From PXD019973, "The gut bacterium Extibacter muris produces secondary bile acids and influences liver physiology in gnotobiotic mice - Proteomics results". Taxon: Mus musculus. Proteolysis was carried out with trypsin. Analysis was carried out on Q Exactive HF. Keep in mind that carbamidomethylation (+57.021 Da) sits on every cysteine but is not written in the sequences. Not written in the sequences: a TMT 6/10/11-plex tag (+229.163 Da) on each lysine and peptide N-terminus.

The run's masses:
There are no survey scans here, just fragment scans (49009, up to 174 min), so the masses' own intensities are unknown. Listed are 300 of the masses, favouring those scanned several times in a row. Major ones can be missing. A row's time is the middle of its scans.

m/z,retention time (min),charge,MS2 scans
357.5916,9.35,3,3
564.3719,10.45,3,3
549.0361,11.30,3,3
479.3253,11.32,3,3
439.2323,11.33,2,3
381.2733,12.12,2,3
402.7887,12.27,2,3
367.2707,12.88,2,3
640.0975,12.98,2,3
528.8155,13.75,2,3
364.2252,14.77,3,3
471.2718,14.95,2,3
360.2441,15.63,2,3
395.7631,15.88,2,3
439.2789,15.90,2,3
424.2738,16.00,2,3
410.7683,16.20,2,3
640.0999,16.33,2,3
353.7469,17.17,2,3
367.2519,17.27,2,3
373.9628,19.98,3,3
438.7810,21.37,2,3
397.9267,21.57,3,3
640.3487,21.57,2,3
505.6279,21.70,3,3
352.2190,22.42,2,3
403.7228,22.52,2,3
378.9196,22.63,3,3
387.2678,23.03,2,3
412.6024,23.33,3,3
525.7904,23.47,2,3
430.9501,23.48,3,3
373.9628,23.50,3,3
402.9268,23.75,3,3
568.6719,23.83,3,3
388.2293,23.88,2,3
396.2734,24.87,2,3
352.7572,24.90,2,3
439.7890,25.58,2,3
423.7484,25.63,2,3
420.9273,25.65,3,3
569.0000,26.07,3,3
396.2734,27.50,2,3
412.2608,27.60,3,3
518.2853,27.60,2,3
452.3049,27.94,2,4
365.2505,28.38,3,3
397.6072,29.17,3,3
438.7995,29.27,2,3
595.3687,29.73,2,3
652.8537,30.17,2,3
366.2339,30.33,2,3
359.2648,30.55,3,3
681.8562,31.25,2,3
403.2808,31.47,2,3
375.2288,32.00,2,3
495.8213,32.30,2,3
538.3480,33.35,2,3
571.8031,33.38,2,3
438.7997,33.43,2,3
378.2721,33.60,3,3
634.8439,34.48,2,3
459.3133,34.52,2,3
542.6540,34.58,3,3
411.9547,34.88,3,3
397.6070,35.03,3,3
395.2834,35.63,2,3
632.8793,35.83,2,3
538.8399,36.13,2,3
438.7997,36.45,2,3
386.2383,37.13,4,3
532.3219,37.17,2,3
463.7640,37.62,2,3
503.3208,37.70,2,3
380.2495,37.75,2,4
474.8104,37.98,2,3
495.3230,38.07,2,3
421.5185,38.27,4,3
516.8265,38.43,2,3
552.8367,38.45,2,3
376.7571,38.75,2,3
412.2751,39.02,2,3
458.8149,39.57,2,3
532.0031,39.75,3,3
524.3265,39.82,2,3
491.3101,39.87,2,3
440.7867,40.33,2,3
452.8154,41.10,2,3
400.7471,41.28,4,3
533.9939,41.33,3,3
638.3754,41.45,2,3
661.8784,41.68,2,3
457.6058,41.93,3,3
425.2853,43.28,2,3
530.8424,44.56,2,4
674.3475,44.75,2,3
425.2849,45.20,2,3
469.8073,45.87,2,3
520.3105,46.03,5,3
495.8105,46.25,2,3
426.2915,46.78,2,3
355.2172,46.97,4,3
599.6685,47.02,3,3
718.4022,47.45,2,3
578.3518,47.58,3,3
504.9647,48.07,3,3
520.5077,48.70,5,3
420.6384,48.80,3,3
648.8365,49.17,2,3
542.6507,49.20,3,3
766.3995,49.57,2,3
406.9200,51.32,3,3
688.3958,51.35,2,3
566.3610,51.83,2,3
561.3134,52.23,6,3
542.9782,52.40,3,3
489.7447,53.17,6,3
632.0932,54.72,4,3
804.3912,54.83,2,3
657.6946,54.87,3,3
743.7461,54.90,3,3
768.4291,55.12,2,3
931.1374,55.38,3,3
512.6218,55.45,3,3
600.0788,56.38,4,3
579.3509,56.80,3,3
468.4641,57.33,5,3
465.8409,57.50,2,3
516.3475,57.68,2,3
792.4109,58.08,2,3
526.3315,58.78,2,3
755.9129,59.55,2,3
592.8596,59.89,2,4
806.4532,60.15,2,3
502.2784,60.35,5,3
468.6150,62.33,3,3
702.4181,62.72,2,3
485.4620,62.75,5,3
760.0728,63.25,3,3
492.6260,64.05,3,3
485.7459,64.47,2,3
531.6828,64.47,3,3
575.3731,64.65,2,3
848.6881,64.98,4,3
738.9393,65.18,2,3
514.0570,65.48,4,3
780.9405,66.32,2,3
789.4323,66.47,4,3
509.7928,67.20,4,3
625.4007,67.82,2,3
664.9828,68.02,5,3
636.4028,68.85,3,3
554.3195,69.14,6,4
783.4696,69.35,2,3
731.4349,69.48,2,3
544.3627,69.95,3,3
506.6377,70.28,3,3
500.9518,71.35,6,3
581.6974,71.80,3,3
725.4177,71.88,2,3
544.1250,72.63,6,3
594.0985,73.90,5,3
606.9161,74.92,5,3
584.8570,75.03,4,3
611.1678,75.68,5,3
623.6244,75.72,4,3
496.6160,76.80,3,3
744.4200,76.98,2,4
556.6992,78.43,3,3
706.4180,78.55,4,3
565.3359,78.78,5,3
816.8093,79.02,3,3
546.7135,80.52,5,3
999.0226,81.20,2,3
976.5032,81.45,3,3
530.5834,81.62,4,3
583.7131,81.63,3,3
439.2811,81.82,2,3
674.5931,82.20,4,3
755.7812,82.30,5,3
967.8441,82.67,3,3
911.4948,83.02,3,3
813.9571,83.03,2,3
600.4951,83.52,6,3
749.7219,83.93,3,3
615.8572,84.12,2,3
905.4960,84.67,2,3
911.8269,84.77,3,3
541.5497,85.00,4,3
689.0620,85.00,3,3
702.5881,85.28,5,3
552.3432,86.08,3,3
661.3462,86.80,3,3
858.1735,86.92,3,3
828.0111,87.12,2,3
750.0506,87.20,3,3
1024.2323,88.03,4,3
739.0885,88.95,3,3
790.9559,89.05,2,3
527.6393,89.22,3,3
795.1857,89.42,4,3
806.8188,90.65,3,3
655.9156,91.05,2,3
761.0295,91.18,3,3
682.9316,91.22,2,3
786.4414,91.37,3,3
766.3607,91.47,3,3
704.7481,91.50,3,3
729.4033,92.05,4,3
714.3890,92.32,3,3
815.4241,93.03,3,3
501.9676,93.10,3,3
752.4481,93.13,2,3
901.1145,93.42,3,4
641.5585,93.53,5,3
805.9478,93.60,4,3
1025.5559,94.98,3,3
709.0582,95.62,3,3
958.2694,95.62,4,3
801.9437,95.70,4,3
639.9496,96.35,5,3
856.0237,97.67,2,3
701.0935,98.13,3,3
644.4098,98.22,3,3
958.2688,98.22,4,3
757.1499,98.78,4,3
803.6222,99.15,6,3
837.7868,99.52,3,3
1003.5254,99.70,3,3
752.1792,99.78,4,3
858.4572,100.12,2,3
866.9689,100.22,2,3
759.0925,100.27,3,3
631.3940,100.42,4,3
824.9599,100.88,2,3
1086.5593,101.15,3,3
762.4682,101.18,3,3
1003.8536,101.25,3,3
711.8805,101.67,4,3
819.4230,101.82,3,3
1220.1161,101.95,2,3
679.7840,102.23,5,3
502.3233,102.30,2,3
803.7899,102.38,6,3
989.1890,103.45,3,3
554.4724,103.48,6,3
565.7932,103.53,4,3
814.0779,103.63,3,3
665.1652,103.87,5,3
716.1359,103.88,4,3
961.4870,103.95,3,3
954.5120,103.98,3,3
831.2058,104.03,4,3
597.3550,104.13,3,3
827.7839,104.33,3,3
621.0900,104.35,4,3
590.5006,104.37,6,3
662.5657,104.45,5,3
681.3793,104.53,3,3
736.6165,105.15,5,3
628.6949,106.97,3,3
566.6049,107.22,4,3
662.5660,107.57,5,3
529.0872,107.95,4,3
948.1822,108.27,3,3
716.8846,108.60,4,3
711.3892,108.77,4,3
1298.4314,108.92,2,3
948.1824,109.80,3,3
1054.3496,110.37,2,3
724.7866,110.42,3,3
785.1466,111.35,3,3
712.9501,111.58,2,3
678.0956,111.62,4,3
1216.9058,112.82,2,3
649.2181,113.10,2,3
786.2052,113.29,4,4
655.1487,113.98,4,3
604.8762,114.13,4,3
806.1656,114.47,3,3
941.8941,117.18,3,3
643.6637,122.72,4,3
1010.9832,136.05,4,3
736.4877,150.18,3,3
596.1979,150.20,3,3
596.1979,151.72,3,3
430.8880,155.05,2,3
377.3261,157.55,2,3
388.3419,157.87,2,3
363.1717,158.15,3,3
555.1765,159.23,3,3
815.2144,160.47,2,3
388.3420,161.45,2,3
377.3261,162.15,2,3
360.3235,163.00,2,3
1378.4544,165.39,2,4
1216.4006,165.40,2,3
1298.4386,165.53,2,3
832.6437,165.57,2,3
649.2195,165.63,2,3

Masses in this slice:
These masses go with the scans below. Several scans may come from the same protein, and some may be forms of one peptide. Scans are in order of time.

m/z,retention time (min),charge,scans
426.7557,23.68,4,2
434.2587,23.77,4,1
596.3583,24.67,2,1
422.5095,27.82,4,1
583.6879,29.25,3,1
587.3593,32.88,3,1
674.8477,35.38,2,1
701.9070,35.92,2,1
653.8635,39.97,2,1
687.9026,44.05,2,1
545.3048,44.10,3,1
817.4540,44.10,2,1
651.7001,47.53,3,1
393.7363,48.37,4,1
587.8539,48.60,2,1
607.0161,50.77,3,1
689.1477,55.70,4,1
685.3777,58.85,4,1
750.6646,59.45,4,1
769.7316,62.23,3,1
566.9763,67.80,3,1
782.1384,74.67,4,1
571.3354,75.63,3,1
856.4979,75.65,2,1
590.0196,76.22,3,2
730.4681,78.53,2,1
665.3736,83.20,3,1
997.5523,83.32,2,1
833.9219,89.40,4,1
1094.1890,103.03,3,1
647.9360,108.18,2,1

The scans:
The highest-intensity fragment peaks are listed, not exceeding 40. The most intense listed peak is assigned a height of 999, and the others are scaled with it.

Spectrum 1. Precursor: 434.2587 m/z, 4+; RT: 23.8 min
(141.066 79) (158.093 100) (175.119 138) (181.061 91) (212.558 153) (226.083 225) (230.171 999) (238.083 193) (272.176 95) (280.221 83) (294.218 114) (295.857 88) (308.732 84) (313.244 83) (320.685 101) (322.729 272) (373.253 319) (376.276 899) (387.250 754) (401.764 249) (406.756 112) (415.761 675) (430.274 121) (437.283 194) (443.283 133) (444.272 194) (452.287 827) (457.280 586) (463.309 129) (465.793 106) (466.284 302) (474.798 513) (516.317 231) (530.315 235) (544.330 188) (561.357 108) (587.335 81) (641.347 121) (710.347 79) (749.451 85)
Peptide matches:
1. KGEGTQNQGK [0.99]
Ion assignments:
  230.17 intact tag
  294.22 b1^2
  322.73 b2^2
  376.28 y1
  387.25 b3^2
  406.76 b4-H2O^2
  415.76 b4^2
  457.28 b5-H2O^2
  466.28 b5^2
  530.32 b6^2
  544.33 y3-NH3
  561.36 y3
  587.34 b7^2

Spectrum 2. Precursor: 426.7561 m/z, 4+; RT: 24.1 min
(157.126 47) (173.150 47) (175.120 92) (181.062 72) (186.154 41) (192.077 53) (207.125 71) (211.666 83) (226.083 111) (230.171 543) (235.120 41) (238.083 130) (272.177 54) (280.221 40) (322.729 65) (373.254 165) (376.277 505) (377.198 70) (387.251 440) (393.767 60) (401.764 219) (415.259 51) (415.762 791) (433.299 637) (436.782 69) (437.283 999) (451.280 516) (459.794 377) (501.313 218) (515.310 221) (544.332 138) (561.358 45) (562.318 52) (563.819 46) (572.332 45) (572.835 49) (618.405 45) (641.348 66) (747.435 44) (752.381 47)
Peptide matches:
1. KGEGAQNQGK [0.99]
Ion assignments:
  230.17 intact tag
  322.73 b2^2
  376.28 y1
  387.25 b3^2
  415.76 b4^2
  433.30 y2
  451.28 b5^2
  515.31 b6^2
  544.33 y3-NH3
  561.36 y3
  563.82 b7-NH3^2
  572.33 b7^2
  572.84 b7^2 iso1

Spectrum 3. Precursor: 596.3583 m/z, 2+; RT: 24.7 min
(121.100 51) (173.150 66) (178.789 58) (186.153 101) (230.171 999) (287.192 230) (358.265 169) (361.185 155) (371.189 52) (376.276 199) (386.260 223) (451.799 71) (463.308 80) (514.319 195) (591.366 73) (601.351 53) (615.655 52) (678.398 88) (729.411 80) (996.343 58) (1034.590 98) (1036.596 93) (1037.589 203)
Peptide matches:
1. GVQSQSK [0.99]
Ion assignments:
  230.17 intact tag
  287.19 b1
  358.27 a2
  376.28 y1
  386.26 b2
  463.31 y2
  514.32 b3
  591.37 y3
  601.35 b4
  678.40 y4
  729.41 b5

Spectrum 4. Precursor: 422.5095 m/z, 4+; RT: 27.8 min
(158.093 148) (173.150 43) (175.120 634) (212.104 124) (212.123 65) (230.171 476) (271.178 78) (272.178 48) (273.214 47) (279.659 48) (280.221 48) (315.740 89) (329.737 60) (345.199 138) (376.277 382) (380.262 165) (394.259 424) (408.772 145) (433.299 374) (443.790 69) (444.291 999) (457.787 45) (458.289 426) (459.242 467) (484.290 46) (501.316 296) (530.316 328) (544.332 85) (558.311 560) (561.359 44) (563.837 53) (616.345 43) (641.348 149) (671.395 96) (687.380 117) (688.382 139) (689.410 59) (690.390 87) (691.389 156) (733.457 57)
Peptide matches:
1. KAEGAPNQGK [0.99]
Ion assignments:
  230.17 intact tag
  329.74 b2^2
  376.28 y1
  394.26 b3^2
  433.30 y2
  458.29 b5^2
  544.33 y3-NH3
  561.36 y3
  563.84 b7^2

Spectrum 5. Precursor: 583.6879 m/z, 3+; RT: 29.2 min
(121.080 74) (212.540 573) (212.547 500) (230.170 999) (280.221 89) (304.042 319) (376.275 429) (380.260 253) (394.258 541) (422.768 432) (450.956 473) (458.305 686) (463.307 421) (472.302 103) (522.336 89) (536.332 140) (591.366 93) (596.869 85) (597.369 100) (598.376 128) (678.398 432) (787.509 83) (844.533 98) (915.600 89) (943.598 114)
Relative to scan 3, the neutral mass is about 557.34 Da heavier. Recurring here: that scan's y1, y2, y3 and y4. Shifted by that mass: scan 3's b1 to 844.53 (b4 here), b2 to 943.60 (b5 here).
Peptide matches:
1. KAEGVQSQSK [0.99]
Ion assignments:
  230.17 intact tag
  376.28 y1
  394.26 b3^2
  422.77 b4^2
  463.31 y2
  472.30 b5^2
  536.33 b6^2
  591.37 y3
  678.40 y4
  787.51 b3
  844.53 b4
  915.60 a5
  943.60 b5

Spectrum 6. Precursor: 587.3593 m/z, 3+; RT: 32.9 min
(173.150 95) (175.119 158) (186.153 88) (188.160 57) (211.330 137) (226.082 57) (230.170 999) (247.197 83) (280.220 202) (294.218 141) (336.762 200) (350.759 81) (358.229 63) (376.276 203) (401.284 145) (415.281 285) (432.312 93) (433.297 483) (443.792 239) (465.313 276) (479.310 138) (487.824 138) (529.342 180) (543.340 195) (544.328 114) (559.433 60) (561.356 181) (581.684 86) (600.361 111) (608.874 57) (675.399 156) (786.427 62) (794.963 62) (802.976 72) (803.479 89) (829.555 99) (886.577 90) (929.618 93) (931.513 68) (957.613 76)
Peptide matches:
1. KIEGAQNQGK [0.99]
Ion assignments:
  230.17 intact tag
  294.22 b1^2
  350.76 b2^2
  376.28 y1
  415.28 b3^2
  433.30 y2
  443.79 b4^2
  479.31 b5^2
  543.34 b6^2
  544.33 y3-NH3
  559.43 a1
  561.36 y3
  581.68 p-NH3^3
  600.36 b7^2
  675.40 y4
  786.43 y5-NH3
  829.56 b3
  886.58 b4
  929.62 a5
  931.51 y7
  957.61 b5

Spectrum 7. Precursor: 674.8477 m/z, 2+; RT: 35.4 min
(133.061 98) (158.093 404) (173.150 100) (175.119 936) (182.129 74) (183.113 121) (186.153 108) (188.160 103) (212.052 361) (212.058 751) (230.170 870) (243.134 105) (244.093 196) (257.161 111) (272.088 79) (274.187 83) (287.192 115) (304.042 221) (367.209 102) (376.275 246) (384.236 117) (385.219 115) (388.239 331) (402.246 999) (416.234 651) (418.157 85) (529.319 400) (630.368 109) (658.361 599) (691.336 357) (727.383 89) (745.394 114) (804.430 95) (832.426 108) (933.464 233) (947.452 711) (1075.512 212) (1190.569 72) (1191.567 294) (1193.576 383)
Peptide matches:
1. GELESSDQVR [0.99]
Ion assignments:
  158.09 y1-NH3
  175.12 y1
  230.17 intact tag
  243.13 internal EL
  244.09 internal DQ
  257.16 y2-NH3
  274.19 y2
  287.19 b1
  384.24 y3-H2O
  385.22 y3-NH3
  388.24 a2
  402.25 y3
  416.23 b2
  418.16 internal SSDQ
  529.32 b3
  630.37 a4
  658.36 b4
  691.34 y6
  727.38 b5-H2O
  745.39 b5
  804.43 a6
  832.43 b6
  933.46 y8
  947.45 b7
  1075.51 b8

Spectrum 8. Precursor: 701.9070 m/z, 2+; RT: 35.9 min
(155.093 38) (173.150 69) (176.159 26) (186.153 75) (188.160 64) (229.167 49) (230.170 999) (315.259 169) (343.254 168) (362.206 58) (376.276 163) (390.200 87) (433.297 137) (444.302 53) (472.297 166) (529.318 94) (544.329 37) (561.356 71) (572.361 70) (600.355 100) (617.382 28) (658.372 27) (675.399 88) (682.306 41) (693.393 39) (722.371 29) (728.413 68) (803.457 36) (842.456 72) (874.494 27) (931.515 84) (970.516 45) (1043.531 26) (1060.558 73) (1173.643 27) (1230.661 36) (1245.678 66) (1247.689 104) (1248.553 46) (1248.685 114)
Compared with scan 6, the neutral mass is about 357.26 Da lighter. Shared peaks include scan 6's y1, y2, y3, y4 and y7. Shifted by that mass: scan 6's b3 to 472.30 (b2 here), b4 to 529.32 (b3 here), b5 to 600.36 (b4 here).
Peptide matches:
1. IEGAQNQGK [0.99]
Ion assignments:
  230.17 intact tag
  315.26 a1
  343.25 b1
  376.28 y1
  433.30 y2
  444.30 a2
  472.30 b2
  529.32 b3
  544.33 y3-NH3
  561.36 y3
  572.36 a4
  600.36 b4
  658.37 y4-NH3
  675.40 y4
  693.39 p-NH3^2
  728.41 b5
  803.46 y5
  842.46 b6
  874.49 y6
  931.52 y7
  970.52 b7
  1043.53 y8-NH3
  1060.56 y8

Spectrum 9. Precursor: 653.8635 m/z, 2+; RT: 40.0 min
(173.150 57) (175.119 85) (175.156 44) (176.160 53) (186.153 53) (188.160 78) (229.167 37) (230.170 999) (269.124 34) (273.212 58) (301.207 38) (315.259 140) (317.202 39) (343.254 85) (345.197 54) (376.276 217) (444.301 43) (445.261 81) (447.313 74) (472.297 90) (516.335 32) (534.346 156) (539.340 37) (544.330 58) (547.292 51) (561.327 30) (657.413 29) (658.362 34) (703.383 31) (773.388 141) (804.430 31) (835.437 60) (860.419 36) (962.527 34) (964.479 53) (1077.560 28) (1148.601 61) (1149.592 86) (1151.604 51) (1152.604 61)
Peptide matches:
1. IEGEDSAK [0.99]
Ion assignments:
  230.17 intact tag
  315.26 a1
  343.25 b1
  376.28 y1
  444.30 a2
  447.31 y2
  472.30 b2
  516.34 y3-H2O
  534.35 y3
  658.36 b4
  773.39 b5
  835.44 y6
  860.42 b6
  964.48 y7

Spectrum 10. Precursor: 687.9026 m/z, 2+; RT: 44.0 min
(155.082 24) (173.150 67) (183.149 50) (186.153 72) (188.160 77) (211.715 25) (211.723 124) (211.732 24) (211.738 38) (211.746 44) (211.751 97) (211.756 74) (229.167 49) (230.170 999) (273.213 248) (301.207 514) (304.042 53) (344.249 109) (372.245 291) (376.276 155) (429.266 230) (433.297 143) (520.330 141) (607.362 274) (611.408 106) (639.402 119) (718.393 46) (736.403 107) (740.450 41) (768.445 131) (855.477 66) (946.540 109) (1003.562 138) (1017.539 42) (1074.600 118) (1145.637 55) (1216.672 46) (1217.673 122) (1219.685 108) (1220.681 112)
Peptide matches:
1. AAGPLESSGK [0.99]
Ion assignments:
  155.08 internal GP
  230.17 intact tag
  273.21 a1
  301.21 b1
  344.25 a2
  372.25 b2
  376.28 y1
  429.27 b3
  433.30 y2
  520.33 y3
  607.36 y4
  611.41 a5
  639.40 b5
  718.39 y5-H2O
  736.40 y5
  740.45 a6
  768.45 b6
  855.48 b7
  946.54 y7
  1003.56 y8
  1074.60 y9

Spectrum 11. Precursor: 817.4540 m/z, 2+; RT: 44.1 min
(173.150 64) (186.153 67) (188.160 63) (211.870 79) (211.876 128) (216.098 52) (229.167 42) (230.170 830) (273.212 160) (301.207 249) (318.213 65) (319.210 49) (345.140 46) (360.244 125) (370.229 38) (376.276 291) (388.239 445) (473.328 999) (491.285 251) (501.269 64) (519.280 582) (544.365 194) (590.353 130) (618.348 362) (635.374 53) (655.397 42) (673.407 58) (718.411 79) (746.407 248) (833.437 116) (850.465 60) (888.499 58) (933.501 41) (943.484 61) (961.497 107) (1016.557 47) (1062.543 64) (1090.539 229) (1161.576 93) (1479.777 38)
Peptide matches:
1. ASMVQSQEAPK [0.99]
Ion assignments:
  216.10 internal QS
  230.17 intact tag
  273.21 a1
  301.21 b1
  345.14 internal SQE
  360.24 a2
  370.23 b2-H2O
  376.28 y1
  388.24 b2
  473.33 y2
  491.29 a3
  501.27 b3-H2O
  519.28 b3
  544.37 y3
  590.35 a4
  618.35 b4
  655.40 y4-H2O
  673.41 y4
  718.41 a5
  746.41 b5
  833.44 b6
  888.50 y6
  933.50 a7
  943.48 b7-H2O
  961.50 b7
  1016.56 y7
  1062.54 a8
  1090.54 b8
  1161.58 b9

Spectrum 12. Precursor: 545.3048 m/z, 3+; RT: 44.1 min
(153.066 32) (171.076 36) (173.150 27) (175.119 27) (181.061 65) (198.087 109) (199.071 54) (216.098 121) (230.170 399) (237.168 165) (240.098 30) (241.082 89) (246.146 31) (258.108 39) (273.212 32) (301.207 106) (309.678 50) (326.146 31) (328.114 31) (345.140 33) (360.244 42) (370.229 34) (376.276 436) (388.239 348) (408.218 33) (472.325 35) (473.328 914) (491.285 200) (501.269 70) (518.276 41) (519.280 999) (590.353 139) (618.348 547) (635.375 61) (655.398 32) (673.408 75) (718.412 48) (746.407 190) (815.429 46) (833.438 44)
Same neutral mass as scan 11, at another charge and at about the same time. Shared peaks include that scan's b2, b3, b4, b5, b6, y1, y2 and y4.
Peptide matches:
1. ASMVQSQEAPK [0.99]
Ion assignments:
  198.09 internal QS-H2O
  216.10 internal QS
  230.17 intact tag
  237.17 y2^2
  240.10 internal QE-H2O
  258.11 internal QE
  273.21 a1
  301.21 b1
  345.14 internal SQE
  360.24 a2
  370.23 b2-H2O
  376.28 y1
  388.24 b2
  473.33 y2
  491.29 a3
  501.27 b3-H2O
  519.28 b3
  590.35 a4
  618.35 b4
  655.40 y4-H2O
  673.41 y4
  718.41 a5
  746.41 b5
  815.43 b6-H2O
  833.44 b6

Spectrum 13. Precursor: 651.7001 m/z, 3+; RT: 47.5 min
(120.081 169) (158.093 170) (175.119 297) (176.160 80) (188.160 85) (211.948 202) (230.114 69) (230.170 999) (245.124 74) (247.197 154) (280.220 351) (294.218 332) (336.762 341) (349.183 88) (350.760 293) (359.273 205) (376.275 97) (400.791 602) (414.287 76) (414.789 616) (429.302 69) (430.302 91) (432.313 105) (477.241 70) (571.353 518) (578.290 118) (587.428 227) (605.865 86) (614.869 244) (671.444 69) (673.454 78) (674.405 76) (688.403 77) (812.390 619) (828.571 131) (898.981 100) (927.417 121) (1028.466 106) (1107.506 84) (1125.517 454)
Peptide matches:
1. KLQPTDSFTQSSR [0.99]
Ion assignments:
  120.08 immonium F
  158.09 y1-NH3
  175.12 y1
  230.11 internal TQ
  230.17 intact tag
  245.12 y2-NH3
  294.22 b1^2
  349.18 y3
  350.76 b2^2
  414.79 b3^2
  477.24 y4
  571.35 b6^2
  578.29 y5
  587.43 b1
  605.87 b7-H2O^2
  614.87 b7^2
  688.40 b8^2
  812.39 y7
  828.57 b3
  927.42 y8
  1028.47 y9
  1107.51 y10-H2O
  1125.52 y10

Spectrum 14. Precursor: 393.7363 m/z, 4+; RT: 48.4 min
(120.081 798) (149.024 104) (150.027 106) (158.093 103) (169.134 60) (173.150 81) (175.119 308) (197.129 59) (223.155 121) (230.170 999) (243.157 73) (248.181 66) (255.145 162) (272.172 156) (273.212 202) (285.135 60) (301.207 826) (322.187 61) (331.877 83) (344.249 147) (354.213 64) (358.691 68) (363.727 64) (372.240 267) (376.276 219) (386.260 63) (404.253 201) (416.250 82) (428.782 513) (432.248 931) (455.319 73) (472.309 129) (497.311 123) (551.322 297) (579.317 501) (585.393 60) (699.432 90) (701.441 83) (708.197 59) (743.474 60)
Peptide matches:
1. AMFHINKPR [0.99]
Ion assignments:
  120.08 immonium F
  158.09 y1-NH3
  175.12 y1
  230.17 intact tag
  255.15 y2-NH3
  272.17 y2
  273.21 a1
  285.14 internal FH
  301.21 b1
  331.88 y6^3
  358.69 b4^2
  363.73 y4-NH3^2
  372.24 y4^2
  404.25 a2
  428.78 y5^2
  432.25 b2
  455.32 internal KP
  472.31 internal NK
  497.31 y6^2
  551.32 a3
  579.32 b3
  585.39 internal INK
  743.47 y4

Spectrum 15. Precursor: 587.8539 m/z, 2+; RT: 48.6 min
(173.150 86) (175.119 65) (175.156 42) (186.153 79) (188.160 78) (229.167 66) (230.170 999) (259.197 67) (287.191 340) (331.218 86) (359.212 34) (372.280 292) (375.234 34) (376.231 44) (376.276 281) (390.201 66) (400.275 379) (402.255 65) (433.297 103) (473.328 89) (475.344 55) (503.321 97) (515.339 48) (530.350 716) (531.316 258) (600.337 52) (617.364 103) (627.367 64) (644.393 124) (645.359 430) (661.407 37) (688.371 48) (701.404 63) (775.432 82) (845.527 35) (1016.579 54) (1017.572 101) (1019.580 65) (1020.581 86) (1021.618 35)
Peptide matches:
1. GLMNPGK [0.99]
Ion assignments:
  230.17 intact tag
  259.20 a1
  287.19 b1
  372.28 a2
  376.28 y1
  400.28 b2
  433.30 y2
  503.32 a3
  530.35 y3
  531.32 b3
  617.36 a4
  627.37 y4-NH3
  644.39 y4
  645.36 b4
  775.43 y5

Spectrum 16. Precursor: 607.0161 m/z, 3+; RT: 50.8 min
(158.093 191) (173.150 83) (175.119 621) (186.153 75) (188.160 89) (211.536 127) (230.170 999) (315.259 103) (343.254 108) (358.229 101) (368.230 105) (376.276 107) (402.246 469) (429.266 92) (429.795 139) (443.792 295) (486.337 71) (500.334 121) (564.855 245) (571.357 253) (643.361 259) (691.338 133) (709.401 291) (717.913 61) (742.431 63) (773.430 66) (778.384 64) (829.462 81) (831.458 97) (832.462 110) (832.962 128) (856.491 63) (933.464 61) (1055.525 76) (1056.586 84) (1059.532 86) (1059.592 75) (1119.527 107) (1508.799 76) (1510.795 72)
Relative to scan 7, this peptide measures about 470.35 Da heavier. The peaks in common include scan 7's y1, y3, y6 and y8.
Peptide matches:
1. LKGELESSDQVR [0.99]
Ion assignments:
  158.09 y1-NH3
  175.12 y1
  230.17 intact tag
  315.26 a1
  343.25 b1
  402.25 y3
  443.79 b4^2
  500.33 b5^2
  564.86 b6^2
  691.34 y6
  709.40 b9^2
  773.43 b10^2
  933.46 y8
  1119.53 y10

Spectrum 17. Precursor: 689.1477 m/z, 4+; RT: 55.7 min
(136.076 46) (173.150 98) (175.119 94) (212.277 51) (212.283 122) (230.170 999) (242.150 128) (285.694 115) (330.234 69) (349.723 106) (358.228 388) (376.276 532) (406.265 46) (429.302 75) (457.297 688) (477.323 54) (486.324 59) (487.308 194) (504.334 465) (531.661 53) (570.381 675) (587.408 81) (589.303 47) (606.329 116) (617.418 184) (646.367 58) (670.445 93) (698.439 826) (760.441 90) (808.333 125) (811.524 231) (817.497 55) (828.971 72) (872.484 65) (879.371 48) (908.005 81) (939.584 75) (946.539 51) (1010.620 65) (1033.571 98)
Peptide matches:
1. QVLQLQASHKESEEALQK [0.99]
Ion assignments:
  230.17 intact tag
  242.15 internal LQ
  330.23 a1
  358.23 b1
  376.28 y1
  429.30 a2
  457.30 b2
  486.32 y2-H2O
  487.31 y2-NH3
  504.33 y2
  570.38 b3
  617.42 y3
  646.37 b13^3
  670.45 y4-H2O
  698.44 b4
  760.44 y9^2
  811.52 b5
  817.50 y5
  828.97 y10^2
  872.48 y11^2
  908.01 y12^2
  939.58 b6
  946.54 y6
  1010.62 b7
  1033.57 y7

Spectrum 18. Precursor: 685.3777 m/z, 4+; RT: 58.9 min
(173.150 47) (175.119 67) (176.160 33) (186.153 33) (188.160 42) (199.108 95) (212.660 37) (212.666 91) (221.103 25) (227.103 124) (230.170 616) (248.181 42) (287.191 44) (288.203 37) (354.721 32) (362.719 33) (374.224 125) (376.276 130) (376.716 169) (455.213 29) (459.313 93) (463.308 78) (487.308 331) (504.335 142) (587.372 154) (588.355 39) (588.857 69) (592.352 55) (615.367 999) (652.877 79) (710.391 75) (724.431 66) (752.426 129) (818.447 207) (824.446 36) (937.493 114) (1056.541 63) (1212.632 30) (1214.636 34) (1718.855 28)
Peptide matches:
1. GSIQHLPELDDEKPEESK [0.99]
Ion assignments:
  199.11 internal PE-CO
  227.10 internal PE
  230.17 intact tag
  287.19 b1
  374.22 b2
  376.28 y1
  376.72 b5^2
  455.21 internal PELD
  459.31 a3
  463.31 y2
  487.31 b3
  587.37 a4
  588.36 y6^2
  592.35 y3
  615.37 b4
  652.88 y7^2
  710.39 y8^2
  724.43 a5
  752.43 b5
  818.45 y5
  824.45 y10^2
  937.49 y12^2

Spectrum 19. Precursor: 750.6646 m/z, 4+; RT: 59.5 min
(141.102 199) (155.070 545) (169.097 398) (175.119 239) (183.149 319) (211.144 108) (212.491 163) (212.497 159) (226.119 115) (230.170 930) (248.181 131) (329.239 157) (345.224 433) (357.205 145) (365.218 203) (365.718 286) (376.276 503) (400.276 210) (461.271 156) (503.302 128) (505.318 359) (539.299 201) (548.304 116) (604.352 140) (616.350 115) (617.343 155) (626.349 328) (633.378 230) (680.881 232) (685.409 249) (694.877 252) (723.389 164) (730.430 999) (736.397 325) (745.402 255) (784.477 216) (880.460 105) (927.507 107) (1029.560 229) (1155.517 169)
Peptide matches:
1. VAPTSVHSSVGHTPIATVPAMPQEK [0.99]
Ion assignments:
  141.10 internal AP-CO
  169.10 internal AP
  183.15 internal PI-CO
  211.14 internal PI
  226.12 internal PQ
  230.17 intact tag
  329.24 b1
  357.21 y4-NH3^2
  365.72 y4^2
  376.28 y1
  400.28 b2
  461.27 b7^2
  505.32 y2
  539.30 b9-H2O^2
  548.30 b9^2
  616.35 y3-NH3
  617.34 b11-H2O^2
  626.35 b11^2
  633.38 y3
  685.41 b5
  694.88 b12^2
  730.43 y4
  736.40 b13-H2O^2
  745.40 b13^2
  784.48 b6
  927.51 b17-H2O^2
  1029.56 y7

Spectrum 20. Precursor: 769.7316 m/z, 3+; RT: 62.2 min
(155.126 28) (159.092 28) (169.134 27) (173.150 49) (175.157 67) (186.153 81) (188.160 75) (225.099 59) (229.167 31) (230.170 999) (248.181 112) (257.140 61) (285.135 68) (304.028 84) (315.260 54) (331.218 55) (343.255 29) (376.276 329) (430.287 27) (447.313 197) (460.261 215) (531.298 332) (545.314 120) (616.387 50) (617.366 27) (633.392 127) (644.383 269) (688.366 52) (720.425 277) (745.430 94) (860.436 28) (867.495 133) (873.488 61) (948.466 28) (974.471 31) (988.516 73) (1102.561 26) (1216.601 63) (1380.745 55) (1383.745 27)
Peptide matches:
1. TEAITQDNGGSHFSWAK [0.99]
Ion assignments:
  159.09 immonium W
  225.10 internal SH
  230.17 intact tag
  257.14 internal HF-CO
  285.14 internal HF
  331.22 b1
  376.28 y1
  430.29 y2-NH3
  447.31 y2
  460.26 b2
  531.30 b3
  616.39 a4
  633.39 y3
  644.38 b4
  720.43 y4
  745.43 b5
  867.50 y5
  873.49 b6
  988.52 b7
  1102.56 b8
  1216.60 b10

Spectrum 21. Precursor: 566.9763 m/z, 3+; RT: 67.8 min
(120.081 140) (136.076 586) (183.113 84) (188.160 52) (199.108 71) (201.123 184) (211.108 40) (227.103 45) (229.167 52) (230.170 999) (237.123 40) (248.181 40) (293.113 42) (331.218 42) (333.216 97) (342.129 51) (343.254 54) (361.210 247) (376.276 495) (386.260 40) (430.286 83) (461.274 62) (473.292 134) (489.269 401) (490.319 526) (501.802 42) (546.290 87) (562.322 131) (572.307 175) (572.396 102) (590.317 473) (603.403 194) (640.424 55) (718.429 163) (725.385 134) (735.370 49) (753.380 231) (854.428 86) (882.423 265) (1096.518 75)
Peptide matches:
1. MQTYEVDLNK [0.99]
Ion assignments:
  136.08 immonium Y
  230.17 intact tag
  293.11 internal YE
  333.22 a1
  361.21 b1
  376.28 y1
  461.27 a2
  473.29 y2-NH3
  489.27 b2
  490.32 y2
  562.32 a3
  572.31 b3-H2O
  590.32 b3
  603.40 y3
  718.43 y4
  725.39 a4
  735.37 b4-H2O
  753.38 b4
  854.43 a5
  882.42 b5
  1096.52 b7

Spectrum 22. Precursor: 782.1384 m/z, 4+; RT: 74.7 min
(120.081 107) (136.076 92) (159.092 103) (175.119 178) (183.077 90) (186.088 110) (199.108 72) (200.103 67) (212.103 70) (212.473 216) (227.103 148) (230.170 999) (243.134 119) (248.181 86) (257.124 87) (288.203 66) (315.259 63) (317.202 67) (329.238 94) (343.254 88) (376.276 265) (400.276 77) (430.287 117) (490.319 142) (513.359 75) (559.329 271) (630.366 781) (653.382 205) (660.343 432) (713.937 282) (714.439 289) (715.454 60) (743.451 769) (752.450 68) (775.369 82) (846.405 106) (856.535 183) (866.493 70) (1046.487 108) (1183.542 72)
Peptide matches:
1. SIEALLEAGQAQDTQASHAEAN(+0.98)QQQTR [0.90]
Ion assignments:
  175.12 y1
  186.09 internal GQ
  200.10 internal QA
  230.17 intact tag
  243.13 internal IE
  257.12 internal QQ
  317.20 b1
  430.29 b2
  559.33 b3
  630.37 b4
  660.34 y5
  715.45 a5
  743.45 b5
  775.37 y6
  846.41 y7
  856.54 b6
  1046.49 y9
  1183.54 y10

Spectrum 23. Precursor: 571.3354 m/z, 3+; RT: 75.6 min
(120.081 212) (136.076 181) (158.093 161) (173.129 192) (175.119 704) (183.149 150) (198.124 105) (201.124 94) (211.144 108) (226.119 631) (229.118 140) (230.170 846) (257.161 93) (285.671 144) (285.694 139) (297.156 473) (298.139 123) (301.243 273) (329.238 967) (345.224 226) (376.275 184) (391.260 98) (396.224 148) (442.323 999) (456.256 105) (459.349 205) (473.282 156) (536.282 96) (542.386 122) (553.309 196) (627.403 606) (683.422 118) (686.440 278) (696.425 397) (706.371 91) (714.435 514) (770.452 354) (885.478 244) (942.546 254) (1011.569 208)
Peptide matches:
1. VIQGSLDSLPQAVR [0.99]
Ion assignments:
  158.09 y1-NH3
  173.13 internal SL-CO
  175.12 y1
  183.15 internal LP-CO
  198.12 internal PQ-CO
  201.12 internal SL
  211.14 internal LP
  226.12 internal PQ
  229.12 internal LD
  230.17 intact tag
  257.16 y2-NH3
  285.67 y5^2
  297.16 internal PQA
  301.24 a1
  329.24 b1
  345.22 y3
  396.22 internal PQAV
  442.32 b2
  456.26 y4-NH3
  473.28 y4
  542.39 a3
  553.31 y5-NH3
  627.40 b4
  683.42 y6
  686.44 a5
  696.43 b5-H2O
  714.44 b5
  770.45 y7
  885.48 y8
  942.55 b7
  1011.57 b8-H2O

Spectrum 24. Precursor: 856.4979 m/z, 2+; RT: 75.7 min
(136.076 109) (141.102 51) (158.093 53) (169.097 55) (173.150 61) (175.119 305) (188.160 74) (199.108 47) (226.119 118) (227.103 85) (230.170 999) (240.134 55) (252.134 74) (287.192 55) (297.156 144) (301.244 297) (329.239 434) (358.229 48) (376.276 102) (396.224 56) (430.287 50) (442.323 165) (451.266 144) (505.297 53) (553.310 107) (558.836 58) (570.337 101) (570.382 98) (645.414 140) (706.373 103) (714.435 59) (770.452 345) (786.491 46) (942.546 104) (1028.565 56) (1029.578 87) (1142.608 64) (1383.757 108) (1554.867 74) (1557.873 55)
Same neutral mass as scan 23, at another charge and at about the same time. Shared peaks include that scan's b1, b2, b5, b7, y1 and y7.
Peptide matches:
1. VIQGSLDSLPQAVR [0.99]
Ion assignments:
  158.09 y1-NH3
  175.12 y1
  226.12 internal PQ
  230.17 intact tag
  297.16 internal PQA
  301.24 a1
  329.24 b1
  396.22 internal PQAV
  442.32 b2
  553.31 y5-NH3
  570.34 y5
  570.38 b3
  714.44 b5
  770.45 y7
  942.55 b7
  1029.58 b8
  1142.61 y11
  1383.76 y13

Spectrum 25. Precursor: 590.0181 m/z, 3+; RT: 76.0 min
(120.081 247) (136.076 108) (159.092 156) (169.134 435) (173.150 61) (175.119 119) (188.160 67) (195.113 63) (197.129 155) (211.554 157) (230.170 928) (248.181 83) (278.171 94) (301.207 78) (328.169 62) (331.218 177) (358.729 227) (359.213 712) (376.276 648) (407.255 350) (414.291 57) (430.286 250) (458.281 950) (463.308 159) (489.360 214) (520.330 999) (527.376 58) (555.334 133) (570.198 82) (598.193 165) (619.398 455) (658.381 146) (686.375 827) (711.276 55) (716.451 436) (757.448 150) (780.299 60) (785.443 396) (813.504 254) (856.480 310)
Peptide matches:
1. EVPMVAVPPVGSK [0.99]
Ion assignments:
  169.13 internal VP-CO
  195.11 internal PP
  197.13 internal VP
  230.17 intact tag
  328.17 internal VPM
  331.22 a1
  358.73 y5^2
  359.21 b1
  376.28 y1
  407.26 y6^2
  430.29 a2
  458.28 b2
  463.31 y2
  520.33 y3
  555.33 b3
  619.40 y4
  658.38 a4
  686.38 b4
  716.45 y5
  757.45 a5
  785.44 b5
  813.50 y6
  856.48 b6

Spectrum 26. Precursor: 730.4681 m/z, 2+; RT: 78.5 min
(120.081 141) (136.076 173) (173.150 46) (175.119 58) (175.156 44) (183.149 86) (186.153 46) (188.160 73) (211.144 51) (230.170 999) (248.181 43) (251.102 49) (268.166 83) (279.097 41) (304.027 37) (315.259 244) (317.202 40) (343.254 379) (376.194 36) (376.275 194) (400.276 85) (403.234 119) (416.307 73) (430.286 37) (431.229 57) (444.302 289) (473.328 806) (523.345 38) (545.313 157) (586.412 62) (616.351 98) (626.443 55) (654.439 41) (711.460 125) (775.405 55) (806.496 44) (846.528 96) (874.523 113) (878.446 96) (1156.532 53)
Peptide matches:
1. LTPIGYIPK [0.99]
Ion assignments:
  136.08 immonium Y
  183.15 internal PI-CO
  211.14 internal PI
  230.17 intact tag
  268.17 internal PIG
  315.26 a1
  343.25 b1
  376.28 y1
  416.31 a2
  431.23 internal PIGY
  444.30 b2
  473.33 y2
  523.35 b3-H2O
  586.41 y3
  626.44 a4
  654.44 b4
  711.46 b5
  806.50 y5
  846.53 a6
  874.52 b6

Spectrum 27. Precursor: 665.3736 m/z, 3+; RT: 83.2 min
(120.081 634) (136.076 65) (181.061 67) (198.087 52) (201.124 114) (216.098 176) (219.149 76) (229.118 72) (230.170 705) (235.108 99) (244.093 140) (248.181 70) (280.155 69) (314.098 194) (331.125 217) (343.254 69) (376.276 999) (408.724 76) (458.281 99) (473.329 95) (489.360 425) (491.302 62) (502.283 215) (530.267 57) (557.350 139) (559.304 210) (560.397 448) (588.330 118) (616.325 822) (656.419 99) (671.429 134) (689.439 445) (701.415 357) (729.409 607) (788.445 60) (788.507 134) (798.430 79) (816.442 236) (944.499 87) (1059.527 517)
Peptide matches:
1. GSQGGLSQDFVEALK [0.99]
Ion assignments:
  120.08 immonium F
  198.09 internal SQ-H2O
  201.12 internal LS
  216.10 internal SQ
  229.12 internal VE
  230.17 intact tag
  244.09 internal QD
  331.13 internal SQD
  376.28 y1
  489.36 y2
  502.28 b3
  559.30 b4
  560.40 y3
  588.33 a5
  616.33 b5
  671.43 y4-H2O
  689.44 y4
  701.42 a6
  729.41 b6
  788.45 a7
  788.51 y5
  798.43 b7-H2O
  816.44 b7
  944.50 b8
  1059.53 b9

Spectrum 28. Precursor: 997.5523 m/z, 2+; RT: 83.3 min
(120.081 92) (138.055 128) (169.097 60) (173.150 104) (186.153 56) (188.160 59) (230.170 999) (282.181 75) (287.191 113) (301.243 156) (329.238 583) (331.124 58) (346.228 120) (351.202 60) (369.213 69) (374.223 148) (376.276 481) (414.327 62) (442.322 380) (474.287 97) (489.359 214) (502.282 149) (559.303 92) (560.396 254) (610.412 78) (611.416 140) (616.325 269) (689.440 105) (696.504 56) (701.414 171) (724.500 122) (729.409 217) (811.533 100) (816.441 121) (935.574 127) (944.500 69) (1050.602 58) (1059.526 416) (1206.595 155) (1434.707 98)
The same neutral mass as scan 27, at another charge and at about the same time. Recurring here: that scan's b6, b7, b8, b9, y1, y2, y3 and y4.
Peptide matches:
1. GSQGGLSQDFVEALK [0.99]
Ion assignments:
  120.08 immonium F
  230.17 intact tag
  287.19 b1
  331.12 internal SQD
  346.23 a2
  374.22 b2
  376.28 y1
  474.29 a3
  489.36 y2
  502.28 b3
  559.30 b4
  560.40 y3
  616.33 b5
  689.44 y4
  701.41 a6
  729.41 b6
  816.44 b7
  935.57 y6
  944.50 b8
  1050.60 y7
  1059.53 b9
  1206.60 b10
  1434.71 b12

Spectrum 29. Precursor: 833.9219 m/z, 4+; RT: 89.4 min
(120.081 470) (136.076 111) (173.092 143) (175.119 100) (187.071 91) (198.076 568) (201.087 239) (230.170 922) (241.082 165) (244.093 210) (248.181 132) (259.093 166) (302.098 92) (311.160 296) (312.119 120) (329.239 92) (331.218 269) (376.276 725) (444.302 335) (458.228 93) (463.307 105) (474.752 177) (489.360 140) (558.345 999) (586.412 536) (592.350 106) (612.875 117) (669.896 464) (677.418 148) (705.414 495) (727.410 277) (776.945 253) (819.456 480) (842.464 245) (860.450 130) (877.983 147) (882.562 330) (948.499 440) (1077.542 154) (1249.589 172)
Peptide matches:
1. TLNFNEEGDAEEAMVDNWRPAQPLK [0.99]
Ion assignments:
  120.08 immonium F
  173.09 internal AE-CO
  187.07 internal EG
  201.09 internal AE
  230.17 intact tag
  241.08 internal EE-H2O
  244.09 internal NE
  259.09 internal EE
  302.10 internal EGD
  331.22 b1
  376.28 y1
  444.30 b2
  489.36 y2
  558.35 b3
  586.41 y3
  612.88 y8^2
  669.90 y9^2
  677.42 a4
  705.41 b4
  727.41 y10^2
  776.95 y11^2
  819.46 b5
  842.46 y12^2
  877.98 y13^2
  882.56 y6
  948.50 b6
  1077.54 b7
  1249.59 b9

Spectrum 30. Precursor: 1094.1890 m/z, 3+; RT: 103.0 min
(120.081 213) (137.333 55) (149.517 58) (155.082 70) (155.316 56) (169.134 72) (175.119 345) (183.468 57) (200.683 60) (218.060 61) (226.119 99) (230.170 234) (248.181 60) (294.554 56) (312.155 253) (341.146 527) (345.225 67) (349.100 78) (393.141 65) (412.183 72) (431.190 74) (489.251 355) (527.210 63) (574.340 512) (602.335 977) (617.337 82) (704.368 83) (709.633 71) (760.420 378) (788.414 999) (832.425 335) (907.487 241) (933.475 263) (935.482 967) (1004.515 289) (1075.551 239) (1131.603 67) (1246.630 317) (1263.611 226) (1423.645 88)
Peptide matches:
1. DSGLWFPVDPGADASLCGMAATGASGTNAVR [0.99]
Ion assignments:
  120.08 immonium F
  155.08 internal PG
  175.12 y1
  218.06 internal CG
  226.12 internal PGA
  230.17 intact tag
  312.16 internal PVD
  341.15 internal DPGA
  345.23 y3
  349.10 internal CGM
  412.18 internal PGADA
  489.25 b3
  574.34 a4
  602.34 b4
  617.34 y6
  704.37 y7
  760.42 a5
  788.41 b5
  832.43 y9
  907.49 a6
  933.48 y10
  935.48 b6
  1004.52 y11
  1075.55 y12
  1131.60 b8
  1246.63 b9
  1263.61 y14
  1423.65 y15

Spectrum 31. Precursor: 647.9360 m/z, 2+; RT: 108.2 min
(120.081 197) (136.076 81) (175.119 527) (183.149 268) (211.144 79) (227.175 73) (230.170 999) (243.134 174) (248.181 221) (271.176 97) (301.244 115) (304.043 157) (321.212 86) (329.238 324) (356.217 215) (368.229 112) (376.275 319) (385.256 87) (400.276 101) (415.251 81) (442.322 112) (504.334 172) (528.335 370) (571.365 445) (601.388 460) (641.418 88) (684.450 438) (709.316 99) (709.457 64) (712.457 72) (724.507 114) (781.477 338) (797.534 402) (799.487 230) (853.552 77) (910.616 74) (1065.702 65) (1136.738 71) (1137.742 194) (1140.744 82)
Peptide matches:
1. VLELLLPIR [0.99]
Ion assignments:
  175.12 y1
  230.17 intact tag
  271.18 y2-NH3
  301.24 a1
  329.24 b1
  356.22 internal LEL
  368.23 y3-NH3
  385.26 y3
  442.32 b2
  571.37 b3
  684.45 b4
  724.51 y6
  797.53 b5
  853.55 y7
  910.62 b6

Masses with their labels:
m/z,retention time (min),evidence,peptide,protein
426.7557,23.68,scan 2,KGEGAQNQGK,Rrbp1
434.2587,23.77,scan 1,KGEGTQNQGK,Rrbp1
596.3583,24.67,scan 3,GVQSQSK,Rrbp1
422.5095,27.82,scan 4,KAEGAPNQGK,Rrbp1
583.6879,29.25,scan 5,KAEGVQSQSK,Rrbp1
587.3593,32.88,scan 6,KIEGAQNQGK,Rrbp1
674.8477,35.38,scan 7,GELESSDQVR,Rrbp1
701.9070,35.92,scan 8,IEGAQNQGK,Rrbp1
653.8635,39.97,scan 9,IEGEDSAK,Pck1
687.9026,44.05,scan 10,AAGPLESSGK,Rrbp1
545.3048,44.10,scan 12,ASMVQSQEAPK,Rrbp1
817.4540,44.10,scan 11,ASMVQSQEAPK,Rrbp1
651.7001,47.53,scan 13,KLQPTDSFTQSSR,Pbld1
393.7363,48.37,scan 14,AMFHINKPR,Fetub
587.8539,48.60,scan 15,GLMNPGK,Ldhd
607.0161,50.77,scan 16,LKGELESSDQVR,Rrbp1
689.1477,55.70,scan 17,QVLQLQASHKESEEALQK,Rrbp1
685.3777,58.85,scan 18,GSIQHLPELDDEKPEESK,Fetub
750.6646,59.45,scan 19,VAPTSVHSSVGHTPIATVPAMPQEK,Rrbp1
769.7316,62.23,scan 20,TEAITQDNGGSHFSWAK,Ldhd
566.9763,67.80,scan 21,MQTYEVDLNK,Sdhb
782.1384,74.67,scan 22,SIEALLEAGQAQDTQASHAEAN(+0.98)QQQTR,Rrbp1
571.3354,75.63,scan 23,VIQGSLDSLPQAVR,Pck1
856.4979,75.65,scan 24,VIQGSLDSLPQAVR,Pck1
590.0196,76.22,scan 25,EVPMVAVPPVGSK,Rrbp1
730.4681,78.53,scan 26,LTPIGYIPK,Pck1
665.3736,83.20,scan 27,GSQGGLSQDFVEALK,Ldhd
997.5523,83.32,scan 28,GSQGGLSQDFVEALK,Ldhd
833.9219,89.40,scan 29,TLNFNEEGDAEEAMVDNWRPAQPLK,Ca2
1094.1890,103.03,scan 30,DSGLWFPVDPGADASLCGMAATGASGTNAVR,Ldhd
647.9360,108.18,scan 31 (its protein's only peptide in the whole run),VLELLLPIR,Ttc38 (rests on one peptide)

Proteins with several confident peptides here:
- Scans 1, 2, 3, 4, 5, 6, 7, 8, 10, 11, 12, 16, 17, 19, 22 and 25: 15 peptides of Ribosome-binding protein 1 (Rrbp1, Q99PL5). These scans cover residues 107-131, 176-188, 210-219, 431-440, 702-721, 772-781, 813-823, 1068-1085, 1162-1188, 1383-1394 and 1529-1538 of its 1605 residues.
- Scans 9, 23, 24 and 26: 3 peptides of Phosphoenolpyruvate carboxykinase, cytosolic [GTP] (Pck1, Q9Z2V4). These scans cover residues 15-28 and 544-560 of its 622 residues.
- Scans 14 and 18: 2 peptides of Fetuin-B (Fetub, Q9QXC1). These scans cover residues 122-130 and 305-322 of its 388 residues.
- Scans 15, 20, 27, 28 and 30: 4 peptides of Probable D-lactate dehydrogenase, mitochondrial (Ldhd, Q7TNG8). These scans cover residues 22-36, 149-179, 319-335 and 476-482 of its 484 residues.